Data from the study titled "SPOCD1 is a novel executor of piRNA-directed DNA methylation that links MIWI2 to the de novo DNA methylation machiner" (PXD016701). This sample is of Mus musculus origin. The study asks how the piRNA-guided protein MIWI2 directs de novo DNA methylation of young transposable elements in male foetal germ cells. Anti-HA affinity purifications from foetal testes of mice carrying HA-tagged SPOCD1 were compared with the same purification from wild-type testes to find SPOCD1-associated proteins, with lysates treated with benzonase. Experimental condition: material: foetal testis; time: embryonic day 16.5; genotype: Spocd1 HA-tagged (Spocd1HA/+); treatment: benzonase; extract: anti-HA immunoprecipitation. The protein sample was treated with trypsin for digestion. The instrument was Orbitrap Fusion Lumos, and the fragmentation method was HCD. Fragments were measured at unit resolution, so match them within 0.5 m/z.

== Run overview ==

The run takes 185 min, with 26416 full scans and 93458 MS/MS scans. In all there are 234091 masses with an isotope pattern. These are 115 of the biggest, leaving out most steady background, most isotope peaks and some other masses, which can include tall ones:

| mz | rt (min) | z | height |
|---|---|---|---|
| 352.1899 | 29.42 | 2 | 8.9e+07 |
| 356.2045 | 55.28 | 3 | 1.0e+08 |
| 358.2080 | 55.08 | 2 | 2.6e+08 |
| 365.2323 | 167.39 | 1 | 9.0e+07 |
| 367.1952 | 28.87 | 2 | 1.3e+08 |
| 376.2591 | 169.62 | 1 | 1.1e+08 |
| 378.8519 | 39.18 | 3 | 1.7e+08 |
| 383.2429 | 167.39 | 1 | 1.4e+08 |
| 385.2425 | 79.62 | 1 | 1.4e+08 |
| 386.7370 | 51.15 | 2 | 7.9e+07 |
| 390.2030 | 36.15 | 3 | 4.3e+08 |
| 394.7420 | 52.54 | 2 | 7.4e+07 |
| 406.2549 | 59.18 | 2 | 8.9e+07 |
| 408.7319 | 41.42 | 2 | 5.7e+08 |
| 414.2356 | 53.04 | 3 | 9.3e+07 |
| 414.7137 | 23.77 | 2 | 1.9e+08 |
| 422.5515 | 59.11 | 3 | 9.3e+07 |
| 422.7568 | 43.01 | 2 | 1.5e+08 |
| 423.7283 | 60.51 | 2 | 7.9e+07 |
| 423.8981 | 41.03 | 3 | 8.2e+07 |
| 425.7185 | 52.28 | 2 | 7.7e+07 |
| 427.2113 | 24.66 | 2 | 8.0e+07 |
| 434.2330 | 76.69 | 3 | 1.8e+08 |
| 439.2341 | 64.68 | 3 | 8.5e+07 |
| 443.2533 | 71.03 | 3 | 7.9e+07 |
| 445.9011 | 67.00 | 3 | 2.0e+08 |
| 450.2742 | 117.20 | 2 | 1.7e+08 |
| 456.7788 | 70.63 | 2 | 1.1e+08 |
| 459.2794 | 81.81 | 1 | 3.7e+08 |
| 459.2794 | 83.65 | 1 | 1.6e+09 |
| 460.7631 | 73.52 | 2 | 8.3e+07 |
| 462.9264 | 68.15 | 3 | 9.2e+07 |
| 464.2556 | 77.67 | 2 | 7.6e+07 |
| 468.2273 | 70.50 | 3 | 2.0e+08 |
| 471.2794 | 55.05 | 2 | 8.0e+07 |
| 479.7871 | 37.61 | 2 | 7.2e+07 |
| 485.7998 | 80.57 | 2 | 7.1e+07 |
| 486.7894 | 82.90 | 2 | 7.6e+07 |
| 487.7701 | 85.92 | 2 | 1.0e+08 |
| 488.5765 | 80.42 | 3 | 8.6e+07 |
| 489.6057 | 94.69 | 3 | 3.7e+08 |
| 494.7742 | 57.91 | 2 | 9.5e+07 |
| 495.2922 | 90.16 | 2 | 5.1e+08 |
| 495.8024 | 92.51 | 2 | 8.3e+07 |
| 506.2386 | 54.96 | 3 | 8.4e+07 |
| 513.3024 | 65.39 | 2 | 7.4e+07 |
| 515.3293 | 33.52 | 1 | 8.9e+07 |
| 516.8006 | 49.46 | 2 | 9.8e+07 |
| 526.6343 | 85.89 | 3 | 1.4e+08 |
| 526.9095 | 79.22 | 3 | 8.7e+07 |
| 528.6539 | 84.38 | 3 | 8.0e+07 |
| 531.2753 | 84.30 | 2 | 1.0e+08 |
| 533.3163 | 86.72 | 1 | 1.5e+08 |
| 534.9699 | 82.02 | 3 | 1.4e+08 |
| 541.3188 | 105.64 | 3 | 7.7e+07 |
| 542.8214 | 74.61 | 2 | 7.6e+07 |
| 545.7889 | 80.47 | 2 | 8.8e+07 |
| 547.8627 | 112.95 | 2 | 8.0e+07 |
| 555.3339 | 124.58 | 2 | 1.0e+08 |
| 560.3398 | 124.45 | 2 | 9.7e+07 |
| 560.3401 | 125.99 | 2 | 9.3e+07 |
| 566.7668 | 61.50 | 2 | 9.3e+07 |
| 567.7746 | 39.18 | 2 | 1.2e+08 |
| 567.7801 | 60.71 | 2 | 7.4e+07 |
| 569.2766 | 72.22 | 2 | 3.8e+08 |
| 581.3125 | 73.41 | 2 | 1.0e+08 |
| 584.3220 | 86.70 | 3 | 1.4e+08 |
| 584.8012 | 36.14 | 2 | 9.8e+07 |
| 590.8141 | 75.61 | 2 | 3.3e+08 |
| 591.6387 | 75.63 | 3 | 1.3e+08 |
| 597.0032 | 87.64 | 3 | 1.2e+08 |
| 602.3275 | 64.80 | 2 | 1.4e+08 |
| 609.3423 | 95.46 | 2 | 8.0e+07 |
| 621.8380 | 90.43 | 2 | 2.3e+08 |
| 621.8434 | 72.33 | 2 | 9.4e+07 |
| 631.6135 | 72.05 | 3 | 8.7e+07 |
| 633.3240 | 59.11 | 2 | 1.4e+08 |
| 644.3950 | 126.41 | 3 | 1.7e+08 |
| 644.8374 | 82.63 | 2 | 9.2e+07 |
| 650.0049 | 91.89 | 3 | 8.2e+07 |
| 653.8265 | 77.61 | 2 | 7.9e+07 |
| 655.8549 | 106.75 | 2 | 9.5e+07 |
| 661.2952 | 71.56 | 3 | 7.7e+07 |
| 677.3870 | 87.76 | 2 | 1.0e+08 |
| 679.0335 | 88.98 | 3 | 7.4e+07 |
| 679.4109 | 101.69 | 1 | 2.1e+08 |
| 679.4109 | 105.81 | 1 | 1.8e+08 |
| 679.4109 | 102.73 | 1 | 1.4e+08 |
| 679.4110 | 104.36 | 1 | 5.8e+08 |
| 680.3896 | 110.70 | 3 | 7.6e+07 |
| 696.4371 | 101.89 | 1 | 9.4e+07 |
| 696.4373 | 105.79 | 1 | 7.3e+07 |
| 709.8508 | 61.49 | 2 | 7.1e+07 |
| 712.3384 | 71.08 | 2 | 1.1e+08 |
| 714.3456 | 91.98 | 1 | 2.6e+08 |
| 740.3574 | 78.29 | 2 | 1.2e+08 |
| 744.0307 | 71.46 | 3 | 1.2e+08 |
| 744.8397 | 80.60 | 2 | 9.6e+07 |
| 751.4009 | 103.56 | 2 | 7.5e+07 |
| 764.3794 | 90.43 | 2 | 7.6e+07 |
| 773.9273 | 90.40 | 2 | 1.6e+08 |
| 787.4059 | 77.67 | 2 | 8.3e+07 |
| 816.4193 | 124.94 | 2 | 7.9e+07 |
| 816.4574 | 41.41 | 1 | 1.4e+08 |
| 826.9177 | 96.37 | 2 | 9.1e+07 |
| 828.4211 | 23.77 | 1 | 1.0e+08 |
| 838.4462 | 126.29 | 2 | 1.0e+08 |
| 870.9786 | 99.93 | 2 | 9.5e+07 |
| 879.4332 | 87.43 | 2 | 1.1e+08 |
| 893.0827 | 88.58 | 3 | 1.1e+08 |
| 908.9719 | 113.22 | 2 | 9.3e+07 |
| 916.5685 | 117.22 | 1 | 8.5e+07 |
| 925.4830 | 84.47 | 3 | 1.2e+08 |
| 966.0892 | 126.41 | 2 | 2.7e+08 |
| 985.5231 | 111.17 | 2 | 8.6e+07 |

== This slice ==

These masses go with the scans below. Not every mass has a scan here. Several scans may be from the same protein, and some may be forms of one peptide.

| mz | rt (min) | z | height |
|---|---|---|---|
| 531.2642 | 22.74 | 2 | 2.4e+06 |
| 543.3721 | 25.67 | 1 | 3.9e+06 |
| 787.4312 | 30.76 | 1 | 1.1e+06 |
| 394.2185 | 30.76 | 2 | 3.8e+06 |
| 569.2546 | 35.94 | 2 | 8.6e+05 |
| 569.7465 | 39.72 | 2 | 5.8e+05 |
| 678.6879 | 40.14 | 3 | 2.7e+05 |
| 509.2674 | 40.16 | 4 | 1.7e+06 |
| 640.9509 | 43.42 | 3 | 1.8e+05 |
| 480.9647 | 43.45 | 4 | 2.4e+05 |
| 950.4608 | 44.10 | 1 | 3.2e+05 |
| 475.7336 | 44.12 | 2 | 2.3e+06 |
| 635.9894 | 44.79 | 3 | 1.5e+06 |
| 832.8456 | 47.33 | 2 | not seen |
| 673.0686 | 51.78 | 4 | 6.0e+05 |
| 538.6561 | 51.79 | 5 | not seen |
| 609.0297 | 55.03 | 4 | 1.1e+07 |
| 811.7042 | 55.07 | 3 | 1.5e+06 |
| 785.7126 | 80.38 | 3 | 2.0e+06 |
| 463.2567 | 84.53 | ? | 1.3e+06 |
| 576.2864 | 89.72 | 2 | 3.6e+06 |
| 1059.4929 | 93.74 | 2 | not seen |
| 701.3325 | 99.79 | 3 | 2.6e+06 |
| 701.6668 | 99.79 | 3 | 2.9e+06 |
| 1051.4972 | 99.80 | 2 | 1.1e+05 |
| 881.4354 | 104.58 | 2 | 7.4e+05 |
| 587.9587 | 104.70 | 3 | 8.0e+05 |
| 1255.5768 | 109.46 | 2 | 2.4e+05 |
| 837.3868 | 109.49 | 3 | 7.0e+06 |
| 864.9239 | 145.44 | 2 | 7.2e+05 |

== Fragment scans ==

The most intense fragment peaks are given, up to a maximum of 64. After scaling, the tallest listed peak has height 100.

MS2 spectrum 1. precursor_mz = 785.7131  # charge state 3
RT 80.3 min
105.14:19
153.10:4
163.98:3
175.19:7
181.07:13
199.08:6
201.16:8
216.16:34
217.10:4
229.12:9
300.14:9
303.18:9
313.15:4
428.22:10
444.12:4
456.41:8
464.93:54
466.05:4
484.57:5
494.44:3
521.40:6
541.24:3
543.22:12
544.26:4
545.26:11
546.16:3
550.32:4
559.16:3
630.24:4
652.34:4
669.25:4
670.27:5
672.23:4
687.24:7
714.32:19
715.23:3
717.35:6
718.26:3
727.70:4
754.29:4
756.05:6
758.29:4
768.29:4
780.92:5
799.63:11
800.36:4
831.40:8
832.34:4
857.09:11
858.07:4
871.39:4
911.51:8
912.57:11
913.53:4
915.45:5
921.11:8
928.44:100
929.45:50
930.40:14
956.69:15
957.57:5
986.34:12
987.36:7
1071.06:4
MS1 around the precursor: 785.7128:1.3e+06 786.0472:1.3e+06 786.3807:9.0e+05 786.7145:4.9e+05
Explained peaks:
mz,ion
175.19,y1 +R
303.18,y2 +K
545.26,y4 +LE
717.35,y6 +GD
831.40,y7 +N
928.44,y8 +P
464.93,y8++
521.40,y9++ +L
756.05,y14++
799.63,y15++ +S
857.09,y16++ +D
921.11,y17++ +Q
956.69,y18++ +A
216.16,b2 +SQ
313.15,b3 +P
444.12,b4 +M
758.29,b7 +AQD
199.08,b2-NH3
714.32,b14++ or y20+++
546.16,y4 iso1
718.26,y6 iso1
832.34,y7 iso1
929.45,y8 iso1
Proposed sequence: SQPMAQDSGPSDLLPNGDLEKR
Est. probability: 99%
Source protein: DNA (cytosine-5)-methyltransferase 3A (Dnmt3a, O88508)

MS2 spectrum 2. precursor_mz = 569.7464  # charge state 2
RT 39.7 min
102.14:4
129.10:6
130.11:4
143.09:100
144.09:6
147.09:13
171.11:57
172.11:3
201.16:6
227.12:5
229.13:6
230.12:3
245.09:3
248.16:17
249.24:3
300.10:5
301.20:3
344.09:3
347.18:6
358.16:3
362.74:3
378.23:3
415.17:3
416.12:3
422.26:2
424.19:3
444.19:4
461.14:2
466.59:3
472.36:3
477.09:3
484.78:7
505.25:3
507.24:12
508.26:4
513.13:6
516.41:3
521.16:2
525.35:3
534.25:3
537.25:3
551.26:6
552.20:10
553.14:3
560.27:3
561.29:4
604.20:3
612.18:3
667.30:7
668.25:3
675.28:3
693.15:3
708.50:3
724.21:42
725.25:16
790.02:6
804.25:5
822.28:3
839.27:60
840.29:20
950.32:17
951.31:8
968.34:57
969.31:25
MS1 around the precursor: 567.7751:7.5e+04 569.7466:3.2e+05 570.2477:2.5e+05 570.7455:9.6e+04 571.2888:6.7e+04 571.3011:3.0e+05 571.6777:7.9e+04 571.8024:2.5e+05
Explained peaks:
mz,ion
147.09,y1 +K
248.16,y2 +T
347.18,y3 +V
507.24,y4 +C[Carbamidomethyl]
667.30,y5 +C[Carbamidomethyl]
724.21,y6 +G
839.27,y7 +N[Deamidated]
968.34,y8 +E
171.11,b2 +AV
300.10,b3 +E
415.17,b4 +N[Deamidated]
129.10,y1-H2O
822.28,y7-NH3
950.32,y8-H2O
143.09,a2
444.19,a5
604.20,a6
508.26,y4 iso1
668.25,y5 iso1
725.25,y6 iso1
840.29,y7 iso1
969.31,y8 iso1
Proposed sequence: AVEN[Deamidated]GC[Carbamidomethyl]C[Carbamidomethyl]VTK
Est. probability: 99%
Source protein: DNA (cytosine-5)-methyltransferase 3A (Dnmt3a, O88508)

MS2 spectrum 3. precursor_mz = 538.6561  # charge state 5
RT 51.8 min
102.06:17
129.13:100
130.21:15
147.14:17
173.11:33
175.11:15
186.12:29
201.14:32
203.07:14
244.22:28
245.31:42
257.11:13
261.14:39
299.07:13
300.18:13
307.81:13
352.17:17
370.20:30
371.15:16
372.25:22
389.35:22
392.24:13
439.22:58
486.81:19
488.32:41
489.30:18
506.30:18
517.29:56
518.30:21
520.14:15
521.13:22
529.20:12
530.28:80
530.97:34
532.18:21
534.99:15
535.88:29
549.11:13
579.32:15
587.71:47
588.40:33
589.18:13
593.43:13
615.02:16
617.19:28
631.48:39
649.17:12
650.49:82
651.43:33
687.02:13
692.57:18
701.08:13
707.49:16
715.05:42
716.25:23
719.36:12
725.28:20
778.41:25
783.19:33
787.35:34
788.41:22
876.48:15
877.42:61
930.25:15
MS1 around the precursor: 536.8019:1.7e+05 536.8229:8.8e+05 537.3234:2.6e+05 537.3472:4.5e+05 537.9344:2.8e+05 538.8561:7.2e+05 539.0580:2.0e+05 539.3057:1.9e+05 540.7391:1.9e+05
Explained peaks:
mz,ion
147.14,y1 +K
261.14,y2 +N
389.35,y3 +Q
488.32,y4 +V
617.19,y5 +E
787.35,y7 +AV
486.81,y9++ +GK
530.28,y10++ +S
631.48,y12++ +SD
725.28,y20+++
257.11,b3 +AGK
370.20,b4 +L
517.29,b5 +F
307.81,b6++ +P
650.49,b12++
715.05,b13++ +E
372.25,y3-NH3
352.17,b4-H2O
489.30,y4 iso1
518.30,b5 iso1
788.41,y7 iso1
Proposed sequence: AGKLFPAC[Carbamidomethyl]HDSDESDSGKAVEVQNK
Est. probability: 99%
Source protein: DNA (cytosine-5)-methyltransferase 3A (Dnmt3a, O88508)

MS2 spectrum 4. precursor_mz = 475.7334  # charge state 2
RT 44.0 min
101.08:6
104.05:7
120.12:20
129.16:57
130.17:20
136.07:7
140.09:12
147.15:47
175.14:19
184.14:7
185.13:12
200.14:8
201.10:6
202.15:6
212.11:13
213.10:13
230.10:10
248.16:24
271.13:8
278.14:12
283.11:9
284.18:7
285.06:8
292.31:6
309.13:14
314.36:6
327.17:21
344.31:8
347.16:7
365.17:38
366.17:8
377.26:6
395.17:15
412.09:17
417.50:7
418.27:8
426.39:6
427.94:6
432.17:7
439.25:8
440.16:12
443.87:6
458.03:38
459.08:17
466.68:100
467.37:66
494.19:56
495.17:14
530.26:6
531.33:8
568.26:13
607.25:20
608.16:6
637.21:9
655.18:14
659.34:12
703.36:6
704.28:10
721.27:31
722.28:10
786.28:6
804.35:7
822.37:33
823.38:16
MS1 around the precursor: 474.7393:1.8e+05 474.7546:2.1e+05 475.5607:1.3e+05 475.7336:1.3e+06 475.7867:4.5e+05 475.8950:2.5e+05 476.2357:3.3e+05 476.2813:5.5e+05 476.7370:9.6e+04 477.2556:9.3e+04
Explained peaks:
mz,ion
147.15,y1 +K
278.14,y2 +M
365.17,y3 +S
494.19,y4 +E
607.25,y5 +I
721.27,y6 +N
822.37,y7 +T
230.10,b2 +QT
129.16,y1-H2O
347.16,y3-H2O
703.36,y6-H2O
704.28,y6-NH3
212.11,b2-H2O
213.10,b2-NH3
327.17,b3-NH3
439.25,b4-H2O
440.16,b4-NH3
568.26,b5-H2O
655.18,b6-H2O
786.28,b7-H2O
101.08,a1
466.68,precursor-H2O++
104.05,Imm-M
366.17,y3 iso1
495.17,y4 iso1
608.16,y5 iso1
722.28,y6 iso1
823.38,y7 iso1
Proposed sequence: QTNIESMK
Est. probability: 99%
Source protein: DNA (cytosine-5)-methyltransferase 3A (Dnmt3a, O88508)

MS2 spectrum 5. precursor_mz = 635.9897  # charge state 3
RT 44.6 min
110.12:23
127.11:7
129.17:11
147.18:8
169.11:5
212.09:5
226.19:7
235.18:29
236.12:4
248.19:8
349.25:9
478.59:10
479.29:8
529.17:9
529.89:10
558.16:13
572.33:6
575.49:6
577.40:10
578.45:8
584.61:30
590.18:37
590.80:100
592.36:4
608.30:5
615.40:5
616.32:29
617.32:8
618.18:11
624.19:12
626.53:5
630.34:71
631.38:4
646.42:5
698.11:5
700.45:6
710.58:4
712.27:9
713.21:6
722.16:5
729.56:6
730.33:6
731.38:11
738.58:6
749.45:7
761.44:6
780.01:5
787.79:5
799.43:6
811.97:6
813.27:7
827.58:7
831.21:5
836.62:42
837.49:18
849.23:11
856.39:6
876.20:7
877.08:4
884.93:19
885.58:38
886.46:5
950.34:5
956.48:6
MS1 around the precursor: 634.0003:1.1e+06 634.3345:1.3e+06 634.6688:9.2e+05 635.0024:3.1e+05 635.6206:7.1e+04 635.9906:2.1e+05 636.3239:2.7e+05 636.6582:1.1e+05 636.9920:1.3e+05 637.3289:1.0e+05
Explained peaks:
mz,ion
147.18,y1 +K
248.19,y2 +T
349.25,y3 +T
616.32,y6 +PAV
731.38,y7 +D
956.48,y9 +PK
478.59,y9++
529.17,y10++ +T
738.58,y14++
836.62,y16++ +PV
558.16,y16+++
884.93,y17++ +P
590.80,y17+++
235.18,b2 +HP
849.23,b8
950.34,b9 +T
129.17,y1-H2O
110.12,Imm-H
617.32,y6 iso1
Proposed sequence: HPPVESSDTPKDPAVTTK
Est. probability: 99%
Source protein: DNA (cytosine-5)-methyltransferase 3A (Dnmt3a, O88508)

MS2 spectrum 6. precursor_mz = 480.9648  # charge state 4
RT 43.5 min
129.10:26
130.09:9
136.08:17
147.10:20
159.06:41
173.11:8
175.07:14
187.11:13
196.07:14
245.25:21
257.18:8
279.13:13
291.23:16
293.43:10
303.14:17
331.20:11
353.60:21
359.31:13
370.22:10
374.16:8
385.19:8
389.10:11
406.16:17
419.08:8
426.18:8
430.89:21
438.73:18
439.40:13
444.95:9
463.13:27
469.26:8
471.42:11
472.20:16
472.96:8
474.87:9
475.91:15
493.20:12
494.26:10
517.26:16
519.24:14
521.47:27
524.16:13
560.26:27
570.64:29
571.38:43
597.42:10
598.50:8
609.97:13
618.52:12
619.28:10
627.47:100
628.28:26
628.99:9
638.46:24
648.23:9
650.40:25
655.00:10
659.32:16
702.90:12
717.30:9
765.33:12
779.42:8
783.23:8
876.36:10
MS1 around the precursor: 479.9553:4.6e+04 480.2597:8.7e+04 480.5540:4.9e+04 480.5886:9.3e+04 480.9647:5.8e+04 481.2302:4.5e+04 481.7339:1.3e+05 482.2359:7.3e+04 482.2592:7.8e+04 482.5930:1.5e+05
Compared with scan 3, the neutral mass is about 768.41 Da lighter. Shared peaks include scan 3's b3, b4, b5, b12++ and y1.
Explained peaks:
mz,ion
147.10,y1 +K
291.23,y3 +SG
406.16,y4 +D
493.20,y5 +S
702.90,y13++
257.18,b3 +AGK
370.22,b4 +L
517.26,b5 +F
650.40,b12++
187.11,y2-NH3
Proposed sequence: AGKLFPAC[Carbamidomethyl]HDSDESDSGK
Est. probability: 99%
Source protein: DNA (cytosine-5)-methyltransferase 3A (Dnmt3a, O88508)

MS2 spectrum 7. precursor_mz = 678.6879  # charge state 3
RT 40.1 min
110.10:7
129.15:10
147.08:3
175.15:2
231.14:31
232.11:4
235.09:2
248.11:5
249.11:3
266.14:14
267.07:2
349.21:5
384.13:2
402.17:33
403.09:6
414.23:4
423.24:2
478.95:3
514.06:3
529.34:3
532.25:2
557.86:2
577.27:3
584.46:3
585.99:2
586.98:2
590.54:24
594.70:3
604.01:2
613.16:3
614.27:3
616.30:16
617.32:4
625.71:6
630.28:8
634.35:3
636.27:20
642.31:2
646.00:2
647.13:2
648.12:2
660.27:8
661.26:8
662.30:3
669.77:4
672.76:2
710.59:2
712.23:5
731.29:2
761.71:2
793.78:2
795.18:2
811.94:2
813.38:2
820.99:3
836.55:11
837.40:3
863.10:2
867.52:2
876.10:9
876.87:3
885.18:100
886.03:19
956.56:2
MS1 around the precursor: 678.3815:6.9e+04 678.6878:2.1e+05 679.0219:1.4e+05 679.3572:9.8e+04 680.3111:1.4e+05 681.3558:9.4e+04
Relative to scan 5, this peptide measures about 128.09 Da heavier. Recurring here: that scan's y1, y3, y6, y9, y9++, y10++, y16++ and y17++.
Explained peaks:
mz,ion
147.08,y1 +K
349.21,y3 +TT
616.30,y6 +PAV
956.56,y9 +PKD
478.95,y9++
529.34,y10++ +T
836.55,y16++
885.18,y17++ +P
636.27,y18+++ +H
266.14,b2 +KH
129.15,y1-H2O
876.10,y17-H2O++
590.54,y17+++ or b17-H2O+++
110.10,Imm-H
617.32,y6 iso1
Proposed sequence: KHPPVESSDTPKDPAVTTK
Est. probability: 99%
Source protein: DNA (cytosine-5)-methyltransferase 3A (Dnmt3a, O88508)

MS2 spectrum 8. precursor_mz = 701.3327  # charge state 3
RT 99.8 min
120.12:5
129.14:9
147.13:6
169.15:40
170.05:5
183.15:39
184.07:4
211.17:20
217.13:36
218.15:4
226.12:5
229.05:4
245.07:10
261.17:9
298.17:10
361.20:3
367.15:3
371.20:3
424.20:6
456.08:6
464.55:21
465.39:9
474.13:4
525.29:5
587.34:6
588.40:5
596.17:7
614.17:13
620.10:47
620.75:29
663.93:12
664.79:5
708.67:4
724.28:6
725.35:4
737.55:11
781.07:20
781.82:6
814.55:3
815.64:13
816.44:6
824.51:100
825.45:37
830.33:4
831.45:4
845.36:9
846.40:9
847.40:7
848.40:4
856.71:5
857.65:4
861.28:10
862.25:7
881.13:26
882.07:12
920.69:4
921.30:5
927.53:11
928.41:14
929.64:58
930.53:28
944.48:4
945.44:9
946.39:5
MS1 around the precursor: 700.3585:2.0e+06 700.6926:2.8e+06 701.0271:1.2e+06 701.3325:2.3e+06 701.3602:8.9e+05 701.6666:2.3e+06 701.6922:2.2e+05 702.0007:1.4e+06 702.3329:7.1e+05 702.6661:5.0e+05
Explained peaks:
mz,ion
147.13,y1 +K
261.17,y2 +N
424.20,y3 +Y
525.29,y4 +T
596.17,y5 +A
724.28,y6 +Q
861.28,y7 +H
737.55,y12++
781.07,y13++ +S
824.51,y14++ +S
881.13,y15++ +L
929.64,y16++ +P
620.10,y16+++
245.07,b2 +LM
129.14,y1-H2O
217.13,a2
663.93,y11++ or y17+++
120.12,Imm-F
725.35,y6 iso1
Proposed sequence: LMPLSSFC[Carbamidomethyl]SAFHQATYNK
Est. probability: 99%
Source protein: DNA (cytosine-5)-methyltransferase 3A (Dnmt3a, O88508)

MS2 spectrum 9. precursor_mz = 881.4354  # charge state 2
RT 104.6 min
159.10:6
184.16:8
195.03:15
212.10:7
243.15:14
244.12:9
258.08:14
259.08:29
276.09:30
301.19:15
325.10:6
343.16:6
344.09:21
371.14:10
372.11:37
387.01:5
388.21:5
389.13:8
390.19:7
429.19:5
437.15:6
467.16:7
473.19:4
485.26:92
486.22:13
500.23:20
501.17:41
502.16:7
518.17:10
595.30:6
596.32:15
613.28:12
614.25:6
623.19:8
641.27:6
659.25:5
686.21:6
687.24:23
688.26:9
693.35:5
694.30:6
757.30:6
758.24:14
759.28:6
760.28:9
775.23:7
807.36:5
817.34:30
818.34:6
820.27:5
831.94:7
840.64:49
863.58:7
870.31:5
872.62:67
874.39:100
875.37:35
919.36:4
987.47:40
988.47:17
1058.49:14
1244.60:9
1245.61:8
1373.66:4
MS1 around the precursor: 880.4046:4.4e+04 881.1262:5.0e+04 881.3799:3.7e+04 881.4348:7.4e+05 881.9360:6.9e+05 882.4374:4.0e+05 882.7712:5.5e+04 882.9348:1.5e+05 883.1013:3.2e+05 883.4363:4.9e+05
Explained peaks:
mz,ion
244.12,y2 +PK
301.19,y3 +G
388.21,y4 +S
485.26,y5 +P
613.28,y6 +Q
760.28,y7 +F
817.34,y8 +G
874.39,y9 +G
987.47,y10 +L
1058.49,y11 +A
1244.60,y12 +W
1373.66,y13 +E
276.09,b2 +QM[Oxidation]
389.13,b3 +I
518.17,b4 +E
775.23,b6 +WA
467.16,y5-H2O
595.30,y6-H2O
596.32,y6-NH3
258.08,b2-H2O
259.08,b2-NH3
372.11,b3-NH3
500.23,b4-H2O
501.17,b4-NH3
686.21,b5-H2O
687.24,b5-NH3
757.30,b6-H2O
758.24,b6-NH3
870.31,b7-H2O
371.14,b3-H2O or y4-NH3
872.62,precursor-H2O++
159.10,Imm-W
486.22,y5 iso1
502.16,b4-NH3 iso1
614.25,y6 iso1
688.26,b5-NH3 iso1
759.28,b6-NH3 iso1
818.34,y8 iso1
875.37,y9 iso1
988.47,y10 iso1
1245.61,y12 iso1
Proposed sequence: QM[Oxidation]IEWALGGFQPSGPK
Est. probability: 99%
Source protein: DNA (cytosine-5)-methyltransferase 3A (Dnmt3a, O88508)

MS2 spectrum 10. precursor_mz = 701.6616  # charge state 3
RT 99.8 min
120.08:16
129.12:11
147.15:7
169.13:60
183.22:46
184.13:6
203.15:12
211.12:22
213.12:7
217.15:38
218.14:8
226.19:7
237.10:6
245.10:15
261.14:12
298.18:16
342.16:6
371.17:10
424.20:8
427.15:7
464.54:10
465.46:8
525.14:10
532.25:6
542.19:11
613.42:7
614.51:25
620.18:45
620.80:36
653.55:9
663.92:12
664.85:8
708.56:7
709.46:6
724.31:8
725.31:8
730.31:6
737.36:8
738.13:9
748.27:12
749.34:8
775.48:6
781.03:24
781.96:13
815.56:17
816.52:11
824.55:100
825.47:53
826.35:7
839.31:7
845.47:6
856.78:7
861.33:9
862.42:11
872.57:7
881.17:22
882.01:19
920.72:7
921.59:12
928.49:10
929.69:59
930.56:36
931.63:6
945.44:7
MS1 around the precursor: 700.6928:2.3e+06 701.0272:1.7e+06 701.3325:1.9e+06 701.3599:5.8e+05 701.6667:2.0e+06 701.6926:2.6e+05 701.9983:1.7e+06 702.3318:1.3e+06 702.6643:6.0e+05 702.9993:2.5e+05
Explained peaks:
mz,ion
147.15,y1 +K
261.14,y2 +N
424.20,y3 +Y
525.14,y4 +T
862.42,y7 +HQ[Deamidated]A
738.13,y12++
824.55,y14++ +SS
929.69,y16++ +PL
245.10,b2 +LM
342.16,b3 +P
542.19,b5 +LS
129.12,y1-H2O
845.47,y7-NH3
872.57,y15-H2O++
217.15,a2
120.08,Imm-F
Proposed sequence: LMPLSSFC[Carbamidomethyl]SAFHQ[Deamidated]ATYNK
Est. probability: 40%
Other candidates: LMPLSSFC[Carbamidomethyl]SAFHQATYNK isolated at M+1 (35%); LMPLSSFC[Carbamidomethyl]SAFHQATYN[Deamidated]K (5%)
Source protein: DNA (cytosine-5)-methyltransferase 3A (Dnmt3a, O88508)

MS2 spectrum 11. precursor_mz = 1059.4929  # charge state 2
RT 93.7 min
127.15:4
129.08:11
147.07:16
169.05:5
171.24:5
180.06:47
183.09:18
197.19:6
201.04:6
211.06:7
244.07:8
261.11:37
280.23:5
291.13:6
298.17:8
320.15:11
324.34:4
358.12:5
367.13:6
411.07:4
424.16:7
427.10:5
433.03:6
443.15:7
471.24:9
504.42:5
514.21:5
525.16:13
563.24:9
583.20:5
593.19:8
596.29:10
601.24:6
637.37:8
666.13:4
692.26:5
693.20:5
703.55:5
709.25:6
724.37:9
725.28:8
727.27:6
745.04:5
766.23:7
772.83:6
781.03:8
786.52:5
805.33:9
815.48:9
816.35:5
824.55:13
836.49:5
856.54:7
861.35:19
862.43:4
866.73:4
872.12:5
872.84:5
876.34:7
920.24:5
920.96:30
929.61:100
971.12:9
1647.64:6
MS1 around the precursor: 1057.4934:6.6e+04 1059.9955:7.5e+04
Against scan 8, this peptide measures about 15.99 Da heavier. Shared peaks include scan 8's y1, y3, y4, y5, y6, y7, y13++ and y14++.
Explained peaks:
mz,ion
147.07,y1 +K
424.16,y3 +YN
525.16,y4 +T
596.29,y5 +A
724.37,y6 +Q
861.35,y7 +H
781.03,y13++
1647.64,y14 +S
824.55,y14++
358.12,b3 +LM[Oxidation]P
471.24,b4 +L
129.08,y1-H2O
815.48,y14-H2O++
443.15,a4
261.11,y2 or b2
929.61,y16++ or b16++
862.43,y7 iso1
Proposed sequence: LM[Oxidation]PLSSFC[Carbamidomethyl]SAFHQATYNK
Est. probability: 99%
Source protein: DNA (cytosine-5)-methyltransferase 3A (Dnmt3a, O88508)

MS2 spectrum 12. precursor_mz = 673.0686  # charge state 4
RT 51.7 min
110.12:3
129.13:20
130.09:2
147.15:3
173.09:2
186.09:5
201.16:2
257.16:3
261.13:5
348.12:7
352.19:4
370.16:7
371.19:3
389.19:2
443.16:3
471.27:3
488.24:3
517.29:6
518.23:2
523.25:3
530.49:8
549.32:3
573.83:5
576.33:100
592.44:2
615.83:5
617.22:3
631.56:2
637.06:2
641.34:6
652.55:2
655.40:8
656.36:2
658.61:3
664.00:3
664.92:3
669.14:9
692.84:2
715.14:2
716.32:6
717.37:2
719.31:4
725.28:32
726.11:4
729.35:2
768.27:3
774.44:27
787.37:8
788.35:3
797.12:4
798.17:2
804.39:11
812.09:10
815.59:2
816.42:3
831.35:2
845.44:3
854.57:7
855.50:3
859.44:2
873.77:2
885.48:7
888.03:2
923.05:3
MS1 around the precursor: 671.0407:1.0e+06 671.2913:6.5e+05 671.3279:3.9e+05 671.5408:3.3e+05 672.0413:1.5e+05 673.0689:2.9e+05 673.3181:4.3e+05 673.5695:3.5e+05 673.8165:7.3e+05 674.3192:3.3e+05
The same neutral mass as scan 3, at another charge and at about the same time. Recurring here: that scan's b5, y1, y2, y3, y4, y5, y7 and y20+++.
Explained peaks:
mz,ion
147.15,y1 +K
261.13,y2 +N
389.19,y3 +Q
488.24,y4 +V
617.22,y5 +E
716.32,y6 +V
787.37,y7 +A
923.05,y17++
725.28,y20+++ +PAC[Carbamidomethyl]
774.44,y21+++ +F
812.09,y22+++ +L
257.16,b3 +AGK
370.16,b4 +L
517.29,b5 +F
845.44,b8 +PAC[Carbamidomethyl]
859.44,b16++
352.19,b4-H2O
804.39,b23-H2O+++
110.12,Imm-H
518.23,b5 iso1
717.37,y6 iso1
788.35,y7 iso1
Proposed sequence: AGKLFPAC[Carbamidomethyl]HDSDESDSGKAVEVQNK
Est. probability: 99%
Source protein: DNA (cytosine-5)-methyltransferase 3A (Dnmt3a, O88508)

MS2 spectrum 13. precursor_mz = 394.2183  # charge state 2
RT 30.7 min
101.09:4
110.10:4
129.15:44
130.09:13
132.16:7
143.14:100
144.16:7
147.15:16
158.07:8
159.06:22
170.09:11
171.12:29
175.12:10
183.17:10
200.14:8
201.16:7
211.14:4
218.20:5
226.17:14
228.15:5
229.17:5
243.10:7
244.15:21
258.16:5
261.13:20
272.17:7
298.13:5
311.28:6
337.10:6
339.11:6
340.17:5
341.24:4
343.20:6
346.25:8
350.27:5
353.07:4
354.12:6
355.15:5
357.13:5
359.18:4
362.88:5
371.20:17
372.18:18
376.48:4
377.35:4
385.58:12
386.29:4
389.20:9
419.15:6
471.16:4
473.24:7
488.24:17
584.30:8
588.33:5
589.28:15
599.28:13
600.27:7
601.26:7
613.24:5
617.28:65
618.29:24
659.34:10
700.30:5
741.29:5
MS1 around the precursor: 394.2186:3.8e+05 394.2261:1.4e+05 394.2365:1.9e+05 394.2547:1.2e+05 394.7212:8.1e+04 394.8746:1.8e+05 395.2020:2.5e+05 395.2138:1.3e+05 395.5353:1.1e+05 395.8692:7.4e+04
Against scan 3, the neutral mass is about 1901.82 Da lighter. The peaks in common include scan 3's y1, y2, y3, y4 and y5.
Explained peaks:
mz,ion
147.15,y1 +K
261.13,y2 +N
389.20,y3 +Q
488.24,y4 +V
617.28,y5 +E
171.12,b2 +AV
129.15,y1-H2O
243.10,y2-H2O
244.15,y2-NH3
372.18,y3-NH3
599.28,y5-H2O
143.14,a2
272.17,a3
371.20,y3-H2O or a4
618.29,y5 iso1
Proposed sequence: AVEVQNK
Est. probability: 99%
Source protein: DNA (cytosine-5)-methyltransferase 3A (Dnmt3a, O88508)

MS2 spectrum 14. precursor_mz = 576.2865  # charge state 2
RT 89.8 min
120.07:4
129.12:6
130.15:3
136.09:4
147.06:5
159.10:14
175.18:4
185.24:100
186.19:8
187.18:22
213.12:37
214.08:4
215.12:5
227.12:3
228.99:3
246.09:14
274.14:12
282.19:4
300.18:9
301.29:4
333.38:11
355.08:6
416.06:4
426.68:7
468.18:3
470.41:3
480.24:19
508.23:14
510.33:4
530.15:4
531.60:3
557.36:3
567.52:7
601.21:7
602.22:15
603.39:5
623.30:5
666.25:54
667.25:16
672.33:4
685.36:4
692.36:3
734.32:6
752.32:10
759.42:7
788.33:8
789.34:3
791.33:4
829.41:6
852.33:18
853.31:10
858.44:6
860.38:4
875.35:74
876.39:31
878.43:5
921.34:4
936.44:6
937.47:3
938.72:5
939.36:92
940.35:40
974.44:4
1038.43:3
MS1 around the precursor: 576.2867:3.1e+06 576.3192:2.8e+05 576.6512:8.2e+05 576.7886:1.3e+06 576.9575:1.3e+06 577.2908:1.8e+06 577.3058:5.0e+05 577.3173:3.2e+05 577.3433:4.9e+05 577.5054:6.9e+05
Explained peaks:
mz,ion
175.18,y1 +R
480.24,y4 +M[Oxidation]TG
666.25,y5 +W
852.33,y6 +W
426.68,y6++
939.36,y7 +S
1038.43,y8 +V
213.12,b2 +IV
300.18,b3 +S
672.33,b5 +WW
215.12,y2-NH3
921.34,y7-H2O
282.19,b3-H2O
468.18,b4-H2O
185.24,a2
791.33,a6
159.10,Imm-W
667.25,y5 iso1
853.31,y6 iso1
940.35,y7 iso1
Proposed sequence: IVSWWM[Oxidation]TGR
Est. probability: 99%
Source protein: DNA (cytosine-5)-methyltransferase 3A (Dnmt3a, O88508)

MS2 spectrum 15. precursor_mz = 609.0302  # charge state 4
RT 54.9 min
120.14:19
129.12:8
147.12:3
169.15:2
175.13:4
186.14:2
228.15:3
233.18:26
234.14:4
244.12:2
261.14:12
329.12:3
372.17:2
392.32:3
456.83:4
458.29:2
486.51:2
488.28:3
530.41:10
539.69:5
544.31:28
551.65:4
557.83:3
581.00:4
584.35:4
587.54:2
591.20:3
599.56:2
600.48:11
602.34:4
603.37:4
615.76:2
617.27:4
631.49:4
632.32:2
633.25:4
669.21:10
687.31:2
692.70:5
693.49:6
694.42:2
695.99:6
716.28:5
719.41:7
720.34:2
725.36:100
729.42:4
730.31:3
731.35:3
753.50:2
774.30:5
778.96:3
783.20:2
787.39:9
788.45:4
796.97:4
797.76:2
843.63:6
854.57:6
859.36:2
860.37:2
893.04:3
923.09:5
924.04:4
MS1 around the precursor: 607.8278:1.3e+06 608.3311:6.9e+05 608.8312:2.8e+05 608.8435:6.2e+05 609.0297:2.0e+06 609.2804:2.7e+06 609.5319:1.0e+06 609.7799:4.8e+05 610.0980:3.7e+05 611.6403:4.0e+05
Compared with scan 3, the neutral mass is about 256.15 Da lighter. The peaks in common include scan 3's y1, y4, y5, y7 and y10++.
Explained peaks:
mz,ion
147.12,y1 +K
488.28,y4 +VQN
617.27,y5 +E
716.28,y6 +V
787.39,y7 +A
530.41,y10++ +SGK
695.99,y13++ +ESD
753.50,y14++ +D
796.97,y15++ +S
669.21,y18+++ +C[Carbamidomethyl]HD
859.36,b16++
129.12,y1-H2O
372.17,y3-NH3
233.18,a2
261.14,y2 or b2
725.36,y20+++ or b20+++
120.14,Imm-F
788.45,y7 iso1
Proposed sequence: LFPAC[Carbamidomethyl]HDSDESDSGKAVEVQNK
Est. probability: 99%
Source protein: DNA (cytosine-5)-methyltransferase 3A (Dnmt3a, O88508)

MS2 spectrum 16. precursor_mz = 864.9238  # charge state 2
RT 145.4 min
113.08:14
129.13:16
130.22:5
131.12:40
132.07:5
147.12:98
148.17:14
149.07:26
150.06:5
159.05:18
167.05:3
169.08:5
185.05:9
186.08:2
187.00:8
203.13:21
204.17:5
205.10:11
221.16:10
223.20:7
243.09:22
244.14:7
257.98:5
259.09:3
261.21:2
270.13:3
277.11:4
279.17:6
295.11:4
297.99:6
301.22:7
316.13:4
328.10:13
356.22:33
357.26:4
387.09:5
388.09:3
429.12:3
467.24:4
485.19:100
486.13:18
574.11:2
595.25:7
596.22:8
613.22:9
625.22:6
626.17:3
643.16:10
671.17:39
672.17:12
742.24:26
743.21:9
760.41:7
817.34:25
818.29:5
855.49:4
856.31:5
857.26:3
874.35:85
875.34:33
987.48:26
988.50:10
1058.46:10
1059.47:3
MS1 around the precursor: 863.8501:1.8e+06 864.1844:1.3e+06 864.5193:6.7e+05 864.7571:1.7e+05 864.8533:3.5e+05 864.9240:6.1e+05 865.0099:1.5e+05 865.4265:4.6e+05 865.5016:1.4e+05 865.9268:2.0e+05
Compared with scan 9, the neutral mass is about 33.02 Da lighter. Shared peaks include that scan's y3, y5, y6, y7, y8, y9, y10 and y11. Moved by the same mass: scan 9's b2 to 243.09, b3 to 356.22, b6 to 742.24.
Explained peaks:
mz,ion
147.12,y1 +K
244.14,y2 +P
301.22,y3 +G
485.19,y5 +PS
613.22,y6 +Q
760.41,y7 +F
817.34,y8 +G
874.35,y9 +G
987.48,y10 +L
1058.46,y11 +A
243.09,b2 +[Gln->pyro-Glu]-QM
356.22,b3 +I
671.17,b5 +EW
742.24,b6 +A
595.25,y6-H2O
596.22,y6-NH3
328.10,a3
643.16,a5
159.05,Imm-W
357.26,b3 iso1
486.13,y5 iso1
672.17,b5 iso1
743.21,b6 iso1
818.29,y8 iso1
875.34,y9 iso1
988.50,y10 iso1
1059.47,y11 iso1
Proposed sequence: [Gln->pyro-Glu]-QMIEWALGGFQPSGPK
Est. probability: 99%
Source protein: DNA (cytosine-5)-methyltransferase 3A (Dnmt3a, O88508)

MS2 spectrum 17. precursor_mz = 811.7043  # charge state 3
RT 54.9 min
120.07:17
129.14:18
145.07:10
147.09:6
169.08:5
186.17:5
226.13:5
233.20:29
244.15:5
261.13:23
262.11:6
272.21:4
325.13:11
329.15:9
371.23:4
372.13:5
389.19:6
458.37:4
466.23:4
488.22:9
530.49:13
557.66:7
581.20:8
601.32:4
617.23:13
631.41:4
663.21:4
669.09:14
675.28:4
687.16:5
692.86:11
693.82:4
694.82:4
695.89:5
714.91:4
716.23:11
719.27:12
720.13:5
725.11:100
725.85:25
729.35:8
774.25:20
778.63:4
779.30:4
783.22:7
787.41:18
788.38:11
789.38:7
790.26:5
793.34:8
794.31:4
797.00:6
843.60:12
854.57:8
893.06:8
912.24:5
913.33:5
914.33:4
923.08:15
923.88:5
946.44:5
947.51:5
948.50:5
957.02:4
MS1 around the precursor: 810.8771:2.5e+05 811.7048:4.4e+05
Same neutral mass as scan 15, in a different charge state and at about the same time. Shared peaks include scan 15's y4, y5, y6, y7, y10++, y13++, y15++ and y18+++.
Explained peaks:
mz,ion
147.09,y1 +K
389.19,y3 +QN
488.22,y4 +V
617.23,y5 +E
716.23,y6 +V
787.41,y7 +A
530.49,y10++ +SGK
631.41,y12++ +SD
695.89,y13++ +E
797.00,y15++ +SD
854.57,y16++ +D
923.08,y17++ +H
669.09,y18+++ +C[Carbamidomethyl]
692.86,y19+++ +A
774.25,y21+++ +FP
129.14,y1-H2O
372.13,y3-NH3
233.20,a2
261.13,y2 or b2
725.11,y20+++ or b20+++
120.07,Imm-F
788.38,y7 iso1
Proposed sequence: LFPAC[Carbamidomethyl]HDSDESDSGKAVEVQNK
Est. probability: 99%
Source protein: DNA (cytosine-5)-methyltransferase 3A (Dnmt3a, O88508)

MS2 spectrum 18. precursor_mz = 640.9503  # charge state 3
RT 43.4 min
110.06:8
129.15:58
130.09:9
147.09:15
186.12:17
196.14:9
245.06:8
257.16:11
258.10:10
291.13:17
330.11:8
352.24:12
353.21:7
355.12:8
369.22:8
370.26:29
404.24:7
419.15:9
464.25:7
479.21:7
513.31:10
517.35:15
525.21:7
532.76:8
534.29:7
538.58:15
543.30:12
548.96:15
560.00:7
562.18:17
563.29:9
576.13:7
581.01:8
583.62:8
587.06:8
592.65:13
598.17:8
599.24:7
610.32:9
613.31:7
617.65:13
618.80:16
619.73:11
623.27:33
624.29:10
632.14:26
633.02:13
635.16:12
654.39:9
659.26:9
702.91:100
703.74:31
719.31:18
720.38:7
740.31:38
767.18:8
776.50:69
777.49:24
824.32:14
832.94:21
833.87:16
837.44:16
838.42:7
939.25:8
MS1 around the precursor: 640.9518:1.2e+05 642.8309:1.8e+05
Same neutral mass as scan 6, at another charge and at about the same time. Recurring here: that scan's b3, b4, b5, y1, y3 and y13++.
Explained peaks:
mz,ion
147.09,y1 +K
291.13,y3 +SG
369.22,y7++
824.32,y8 +S
939.25,y9 +D
618.80,y11++ +C[Carbamidomethyl]H
654.39,y12++ +A
702.91,y13++ +P
776.50,y14++ +F
832.94,y15++ +L
257.16,b3 +AGK
370.26,b4 +L
517.35,b5 +F
719.31,y7-H2O
352.24,b4-H2O
186.12,y2-H2O or b4++
635.16,precursor-H2O+++
110.06,Imm-H
720.38,y7-H2O iso1
Proposed sequence: AGKLFPAC[Carbamidomethyl]HDSDESDSGK
Est. probability: 99%
Source protein: DNA (cytosine-5)-methyltransferase 3A (Dnmt3a, O88508)

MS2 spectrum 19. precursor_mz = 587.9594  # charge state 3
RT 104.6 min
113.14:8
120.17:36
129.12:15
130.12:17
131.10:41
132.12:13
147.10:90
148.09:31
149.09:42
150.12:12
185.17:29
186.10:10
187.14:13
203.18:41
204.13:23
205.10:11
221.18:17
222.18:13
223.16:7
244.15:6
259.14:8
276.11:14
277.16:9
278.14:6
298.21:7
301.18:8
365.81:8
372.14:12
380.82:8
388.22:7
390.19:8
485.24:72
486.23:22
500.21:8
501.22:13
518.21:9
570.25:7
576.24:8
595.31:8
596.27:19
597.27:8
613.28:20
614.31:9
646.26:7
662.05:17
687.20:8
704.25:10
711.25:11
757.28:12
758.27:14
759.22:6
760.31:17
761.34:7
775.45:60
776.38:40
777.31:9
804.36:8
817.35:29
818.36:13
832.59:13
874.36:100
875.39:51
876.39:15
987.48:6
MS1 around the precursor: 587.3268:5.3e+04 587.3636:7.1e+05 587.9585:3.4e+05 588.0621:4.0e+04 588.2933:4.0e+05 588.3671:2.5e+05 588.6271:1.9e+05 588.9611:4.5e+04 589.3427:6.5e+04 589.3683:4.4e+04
Same neutral mass as scan 9, at another charge and at about the same time. The peaks in common include scan 9's b6, y2, y3, y4, y5, y6, y9 and y10.
Explained peaks:
mz,ion
147.10,y1 +K
244.15,y2 +P
301.18,y3 +G
388.22,y4 +S
485.24,y5 +P
613.28,y6 +Q
380.82,y7++ +F
874.36,y9 +GG
987.48,y10 +L
276.11,b2 +QM[Oxidation]
518.21,b4 +IE
704.25,b5 +W
775.45,b6 +A
129.12,y1-H2O
595.31,y6-H2O
596.27,y6-NH3
259.14,b2-NH3
372.14,b3-NH3
500.21,b4-H2O
757.28,b6-H2O
758.27,b6-NH3
687.20,b5-NH3 or y13++
760.31,y7 or b14++
817.35,y8 or y15++
120.17,Imm-F
486.23,y5 iso1
597.27,y6-NH3 iso1
614.31,y6 iso1
759.22,b6-NH3 iso1
875.39,y9 iso1
Proposed sequence: QM[Oxidation]IEWALGGFQPSGPK
Est. probability: 99%
Source protein: DNA (cytosine-5)-methyltransferase 3A (Dnmt3a, O88508)

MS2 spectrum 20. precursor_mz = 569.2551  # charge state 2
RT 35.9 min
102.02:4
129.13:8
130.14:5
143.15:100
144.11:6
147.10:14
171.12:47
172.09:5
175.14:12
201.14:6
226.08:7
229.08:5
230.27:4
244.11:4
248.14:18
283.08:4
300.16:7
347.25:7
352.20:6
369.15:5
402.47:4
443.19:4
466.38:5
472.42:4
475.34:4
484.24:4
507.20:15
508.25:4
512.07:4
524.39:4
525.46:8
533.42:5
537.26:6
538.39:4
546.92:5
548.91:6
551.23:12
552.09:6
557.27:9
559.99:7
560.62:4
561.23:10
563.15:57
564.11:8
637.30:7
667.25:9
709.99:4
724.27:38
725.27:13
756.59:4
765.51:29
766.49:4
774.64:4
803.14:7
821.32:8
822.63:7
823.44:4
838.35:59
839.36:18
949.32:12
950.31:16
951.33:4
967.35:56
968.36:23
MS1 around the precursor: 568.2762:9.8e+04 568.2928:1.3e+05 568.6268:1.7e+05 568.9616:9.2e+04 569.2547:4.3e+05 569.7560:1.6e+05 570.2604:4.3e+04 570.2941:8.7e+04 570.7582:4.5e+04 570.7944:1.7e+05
Against scan 2, the neutral mass is about 0.98 Da lighter. Recurring here: scan 2's b2, b3, y1, y2, y3, y4, y5 and y6.
Explained peaks:
mz,ion
147.10,y1 +K
248.14,y2 +T
347.25,y3 +V
507.20,y4 +C[Carbamidomethyl]
667.25,y5 +C[Carbamidomethyl]
724.27,y6 +G
838.35,y7 +N
967.35,y8 +E
484.24,y8++
171.12,b2 +AV
300.16,b3 +E
129.13,y1-H2O
821.32,y7-NH3
949.32,y8-H2O
950.31,y8-NH3
143.15,a2
443.19,a5
561.23,precursor-NH3++
508.25,y4 iso1
725.27,y6 iso1
839.36,y7 iso1
951.33,y8-NH3 iso1
968.36,y8 iso1
Proposed sequence: AVENGC[Carbamidomethyl]C[Carbamidomethyl]VTK
Est. probability: 99%
Source protein: DNA (cytosine-5)-methyltransferase 3A (Dnmt3a, O88508)

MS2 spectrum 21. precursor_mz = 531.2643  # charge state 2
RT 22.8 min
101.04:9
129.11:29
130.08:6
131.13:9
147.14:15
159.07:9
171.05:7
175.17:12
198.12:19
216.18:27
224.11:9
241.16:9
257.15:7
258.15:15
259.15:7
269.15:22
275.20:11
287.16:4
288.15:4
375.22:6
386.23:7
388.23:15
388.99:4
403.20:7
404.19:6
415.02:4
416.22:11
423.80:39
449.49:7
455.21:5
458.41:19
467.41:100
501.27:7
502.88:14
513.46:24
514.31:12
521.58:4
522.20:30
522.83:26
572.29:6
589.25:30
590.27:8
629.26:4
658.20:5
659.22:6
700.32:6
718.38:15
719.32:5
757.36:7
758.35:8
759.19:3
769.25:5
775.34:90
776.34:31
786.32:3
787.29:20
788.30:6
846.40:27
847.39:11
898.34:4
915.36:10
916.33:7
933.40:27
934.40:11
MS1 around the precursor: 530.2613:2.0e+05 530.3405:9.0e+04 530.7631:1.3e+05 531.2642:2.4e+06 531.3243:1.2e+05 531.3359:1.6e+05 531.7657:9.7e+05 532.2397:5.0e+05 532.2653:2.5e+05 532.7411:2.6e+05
Explained peaks:
mz,ion
147.14,y1 +K
275.20,y2 +Q
404.19,y3 +E
589.25,y5 +GK
718.38,y6 +E
775.34,y7 +G
388.23,y7++
846.40,y8 +A
423.80,y8++
933.40,y9 +S
467.41,y9++
502.88,y10++ +A
216.18,b3 +GAS
287.16,b4 +A
658.20,b8
787.29,b9 +E
915.36,b10 +Q
257.15,y2-H2O
258.15,y2-NH3
386.23,y3-H2O
572.29,y5-NH3
700.32,y6-H2O
757.36,y7-H2O
758.35,y7-NH3
198.12,b3-H2O
269.15,b4-H2O
455.21,b6-H2O
769.25,b9-H2O
898.34,b10-NH3
101.04,a2
129.11,b2 or y1-H2O
458.41,b10++ or y9-H2O++
522.20,precursor-H2O++
590.27,y5 iso1
719.32,y6 iso1
759.19,y7-NH3 iso1
776.34,y7 iso1
788.30,b9 iso1
847.39,y8 iso1
934.40,y9 iso1
Proposed sequence: GASAGEGKEQK
Est. probability: 99%
Source protein: DNA (cytosine-5)-methyltransferase 3A (Dnmt3a, O88508)

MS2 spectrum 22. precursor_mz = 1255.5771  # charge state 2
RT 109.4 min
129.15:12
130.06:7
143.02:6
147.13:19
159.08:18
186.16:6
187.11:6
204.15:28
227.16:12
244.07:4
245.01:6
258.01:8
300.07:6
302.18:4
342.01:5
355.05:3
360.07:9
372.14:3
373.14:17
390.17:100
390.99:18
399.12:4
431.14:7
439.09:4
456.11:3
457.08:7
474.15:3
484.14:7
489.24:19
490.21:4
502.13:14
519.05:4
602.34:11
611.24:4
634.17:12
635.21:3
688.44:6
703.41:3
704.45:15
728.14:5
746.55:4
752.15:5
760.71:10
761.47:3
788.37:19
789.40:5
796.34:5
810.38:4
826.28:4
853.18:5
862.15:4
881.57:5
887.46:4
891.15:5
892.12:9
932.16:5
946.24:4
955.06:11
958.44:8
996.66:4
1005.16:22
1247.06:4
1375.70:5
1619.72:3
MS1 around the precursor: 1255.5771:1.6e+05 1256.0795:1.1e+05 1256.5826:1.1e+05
Explained peaks:
mz,ion
147.13,y1 +K
204.15,y2 +G
390.17,y3 +W
489.24,y4 +V
602.34,y5 +L
788.37,y7 +GE
958.44,y9 +GI
1375.70,y13
688.44,y13++
1619.72,y15 +ED
810.38,y15++
892.12,y16++ +Y
1005.16,y18++ +PE
143.02,b2 +AA
258.01,b3 +D
373.14,b4 +D
502.13,b5 +E
728.14,b7 +PE
891.15,b8 +Y
955.06,b18++
129.15,y1-H2O
186.16,y2-H2O
187.11,y2-NH3
372.14,y3-H2O
355.05,b4-H2O
484.14,b5-H2O
474.15,a5
159.08,Imm-W
390.99,y3 iso1
490.21,y4 iso1
789.40,y7 iso1
Proposed sequence: AADDEPEYEDGRGFGIGELVWGK
Est. probability: 99%
Source protein: DNA (cytosine-5)-methyltransferase 3A (Dnmt3a, O88508)

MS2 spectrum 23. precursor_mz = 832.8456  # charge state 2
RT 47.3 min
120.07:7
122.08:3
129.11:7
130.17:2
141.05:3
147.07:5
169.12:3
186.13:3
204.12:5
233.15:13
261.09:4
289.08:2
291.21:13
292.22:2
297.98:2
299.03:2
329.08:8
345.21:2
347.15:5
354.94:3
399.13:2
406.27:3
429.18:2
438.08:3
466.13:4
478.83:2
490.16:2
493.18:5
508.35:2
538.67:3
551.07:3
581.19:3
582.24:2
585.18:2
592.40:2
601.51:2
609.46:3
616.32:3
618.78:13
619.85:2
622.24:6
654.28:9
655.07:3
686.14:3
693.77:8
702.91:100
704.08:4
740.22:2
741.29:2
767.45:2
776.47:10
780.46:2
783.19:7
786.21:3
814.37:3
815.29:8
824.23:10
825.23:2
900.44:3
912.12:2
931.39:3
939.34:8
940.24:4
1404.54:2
Relative to scan 18, this peptide measures about 256.15 Da lighter. Recurring here: scan 18's y1, y3, y9, y11++, y12++, y13++ and y14++. Shifted by that mass: scan 18's b5 to 261.09 (b2 here).
Explained peaks:
mz,ion
147.07,y1 +K
204.12,y2 +G
291.21,y3 +S
406.27,y4 +D
493.18,y5 +S
622.24,y6 +E
939.34,y9 +DSD
538.67,y10++ +H
618.78,y11++ +C[Carbamidomethyl]
654.28,y12++ +A
1404.54,y13 +P
702.91,y13++
776.47,y14++ +F
261.09,b2 +LF
429.18,b4 +PA
129.11,y1-H2O
186.13,y2-H2O
233.15,a2
900.44,a8
120.07,Imm-F
940.24,y9 iso1
Proposed sequence: LFPAC[Carbamidomethyl]HDSDESDSGK
Est. probability: 99%
Source protein: DNA (cytosine-5)-methyltransferase 3A (Dnmt3a, O88508)

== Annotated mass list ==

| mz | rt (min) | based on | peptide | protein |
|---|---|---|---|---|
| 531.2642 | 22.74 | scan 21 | GASAGEGKEQK | Dnmt3a |
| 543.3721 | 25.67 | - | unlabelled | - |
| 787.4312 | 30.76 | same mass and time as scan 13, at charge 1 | AVEVQNK | Dnmt3a |
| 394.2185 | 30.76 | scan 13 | AVEVQNK | Dnmt3a |
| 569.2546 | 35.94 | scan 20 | AVENGC[Carbamidomethyl]C[Carbamidomethyl]VTK | Dnmt3a |
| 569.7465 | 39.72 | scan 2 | AVEN[Deamidated]GC[Carbamidomethyl]C[Carbamidomethyl]VTK | Dnmt3a |
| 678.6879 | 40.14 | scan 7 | KHPPVESSDTPKDPAVTTK | Dnmt3a |
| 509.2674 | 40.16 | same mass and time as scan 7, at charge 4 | KHPPVESSDTPKDPAVTTK | Dnmt3a |
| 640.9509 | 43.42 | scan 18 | AGKLFPAC[Carbamidomethyl]HDSDESDSGK | Dnmt3a |
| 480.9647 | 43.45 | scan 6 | AGKLFPAC[Carbamidomethyl]HDSDESDSGK | Dnmt3a |
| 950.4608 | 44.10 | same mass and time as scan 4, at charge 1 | QTNIESMK | Dnmt3a |
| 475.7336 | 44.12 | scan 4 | QTNIESMK | Dnmt3a |
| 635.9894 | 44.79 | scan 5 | HPPVESSDTPKDPAVTTK | Dnmt3a |
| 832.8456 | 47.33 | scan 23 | LFPAC[Carbamidomethyl]HDSDESDSGK | Dnmt3a |
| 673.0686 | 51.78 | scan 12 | AGKLFPAC[Carbamidomethyl]HDSDESDSGKAVEVQNK | Dnmt3a |
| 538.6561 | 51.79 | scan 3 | AGKLFPAC[Carbamidomethyl]HDSDESDSGKAVEVQNK | Dnmt3a |
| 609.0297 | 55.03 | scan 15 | LFPAC[Carbamidomethyl]HDSDESDSGKAVEVQNK | Dnmt3a |
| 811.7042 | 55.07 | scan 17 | LFPAC[Carbamidomethyl]HDSDESDSGKAVEVQNK | Dnmt3a |
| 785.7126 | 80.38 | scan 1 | SQPMAQDSGPSDLLPNGDLEKR | Dnmt3a |
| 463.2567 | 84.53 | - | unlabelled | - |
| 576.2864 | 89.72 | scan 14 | IVSWWM[Oxidation]TGR | Dnmt3a |
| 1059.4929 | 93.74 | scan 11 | LM[Oxidation]PLSSFC[Carbamidomethyl]SAFHQATYNK | Dnmt3a |
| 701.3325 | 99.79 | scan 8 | LMPLSSFC[Carbamidomethyl]SAFHQATYNK | Dnmt3a |
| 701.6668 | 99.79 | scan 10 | LMPLSSFC[Carbamidomethyl]SAFHQ[Deamidated]ATYNK (modification uncertain) | Dnmt3a |
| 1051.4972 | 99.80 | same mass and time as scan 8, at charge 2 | LMPLSSFC[Carbamidomethyl]SAFHQATYNK | Dnmt3a |
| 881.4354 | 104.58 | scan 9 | QM[Oxidation]IEWALGGFQPSGPK | Dnmt3a |
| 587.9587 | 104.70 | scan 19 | QM[Oxidation]IEWALGGFQPSGPK | Dnmt3a |
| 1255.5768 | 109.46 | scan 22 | AADDEPEYEDGRGFGIGELVWGK | Dnmt3a |
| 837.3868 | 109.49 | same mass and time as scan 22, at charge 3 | AADDEPEYEDGRGFGIGELVWGK | Dnmt3a |
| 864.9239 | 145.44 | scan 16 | [Gln->pyro-Glu]-QMIEWALGGFQPSGPK | Dnmt3a |

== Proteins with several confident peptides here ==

- Scans 1, 2, 3, 4, 5, 6, 7, 8, 9, 10, 11, 12, 13, 14, 15, 16, 17, 18, 19, 20, 21, 22 and 23: 15 peptides of DNA (cytosine-5)-methyltransferase 3A (Dnmt3a, O88508). These scans cover residues 53-93, 127-136, 140-158, 273-295, 306-314, 340-357 and 376-416 of its 908 residues.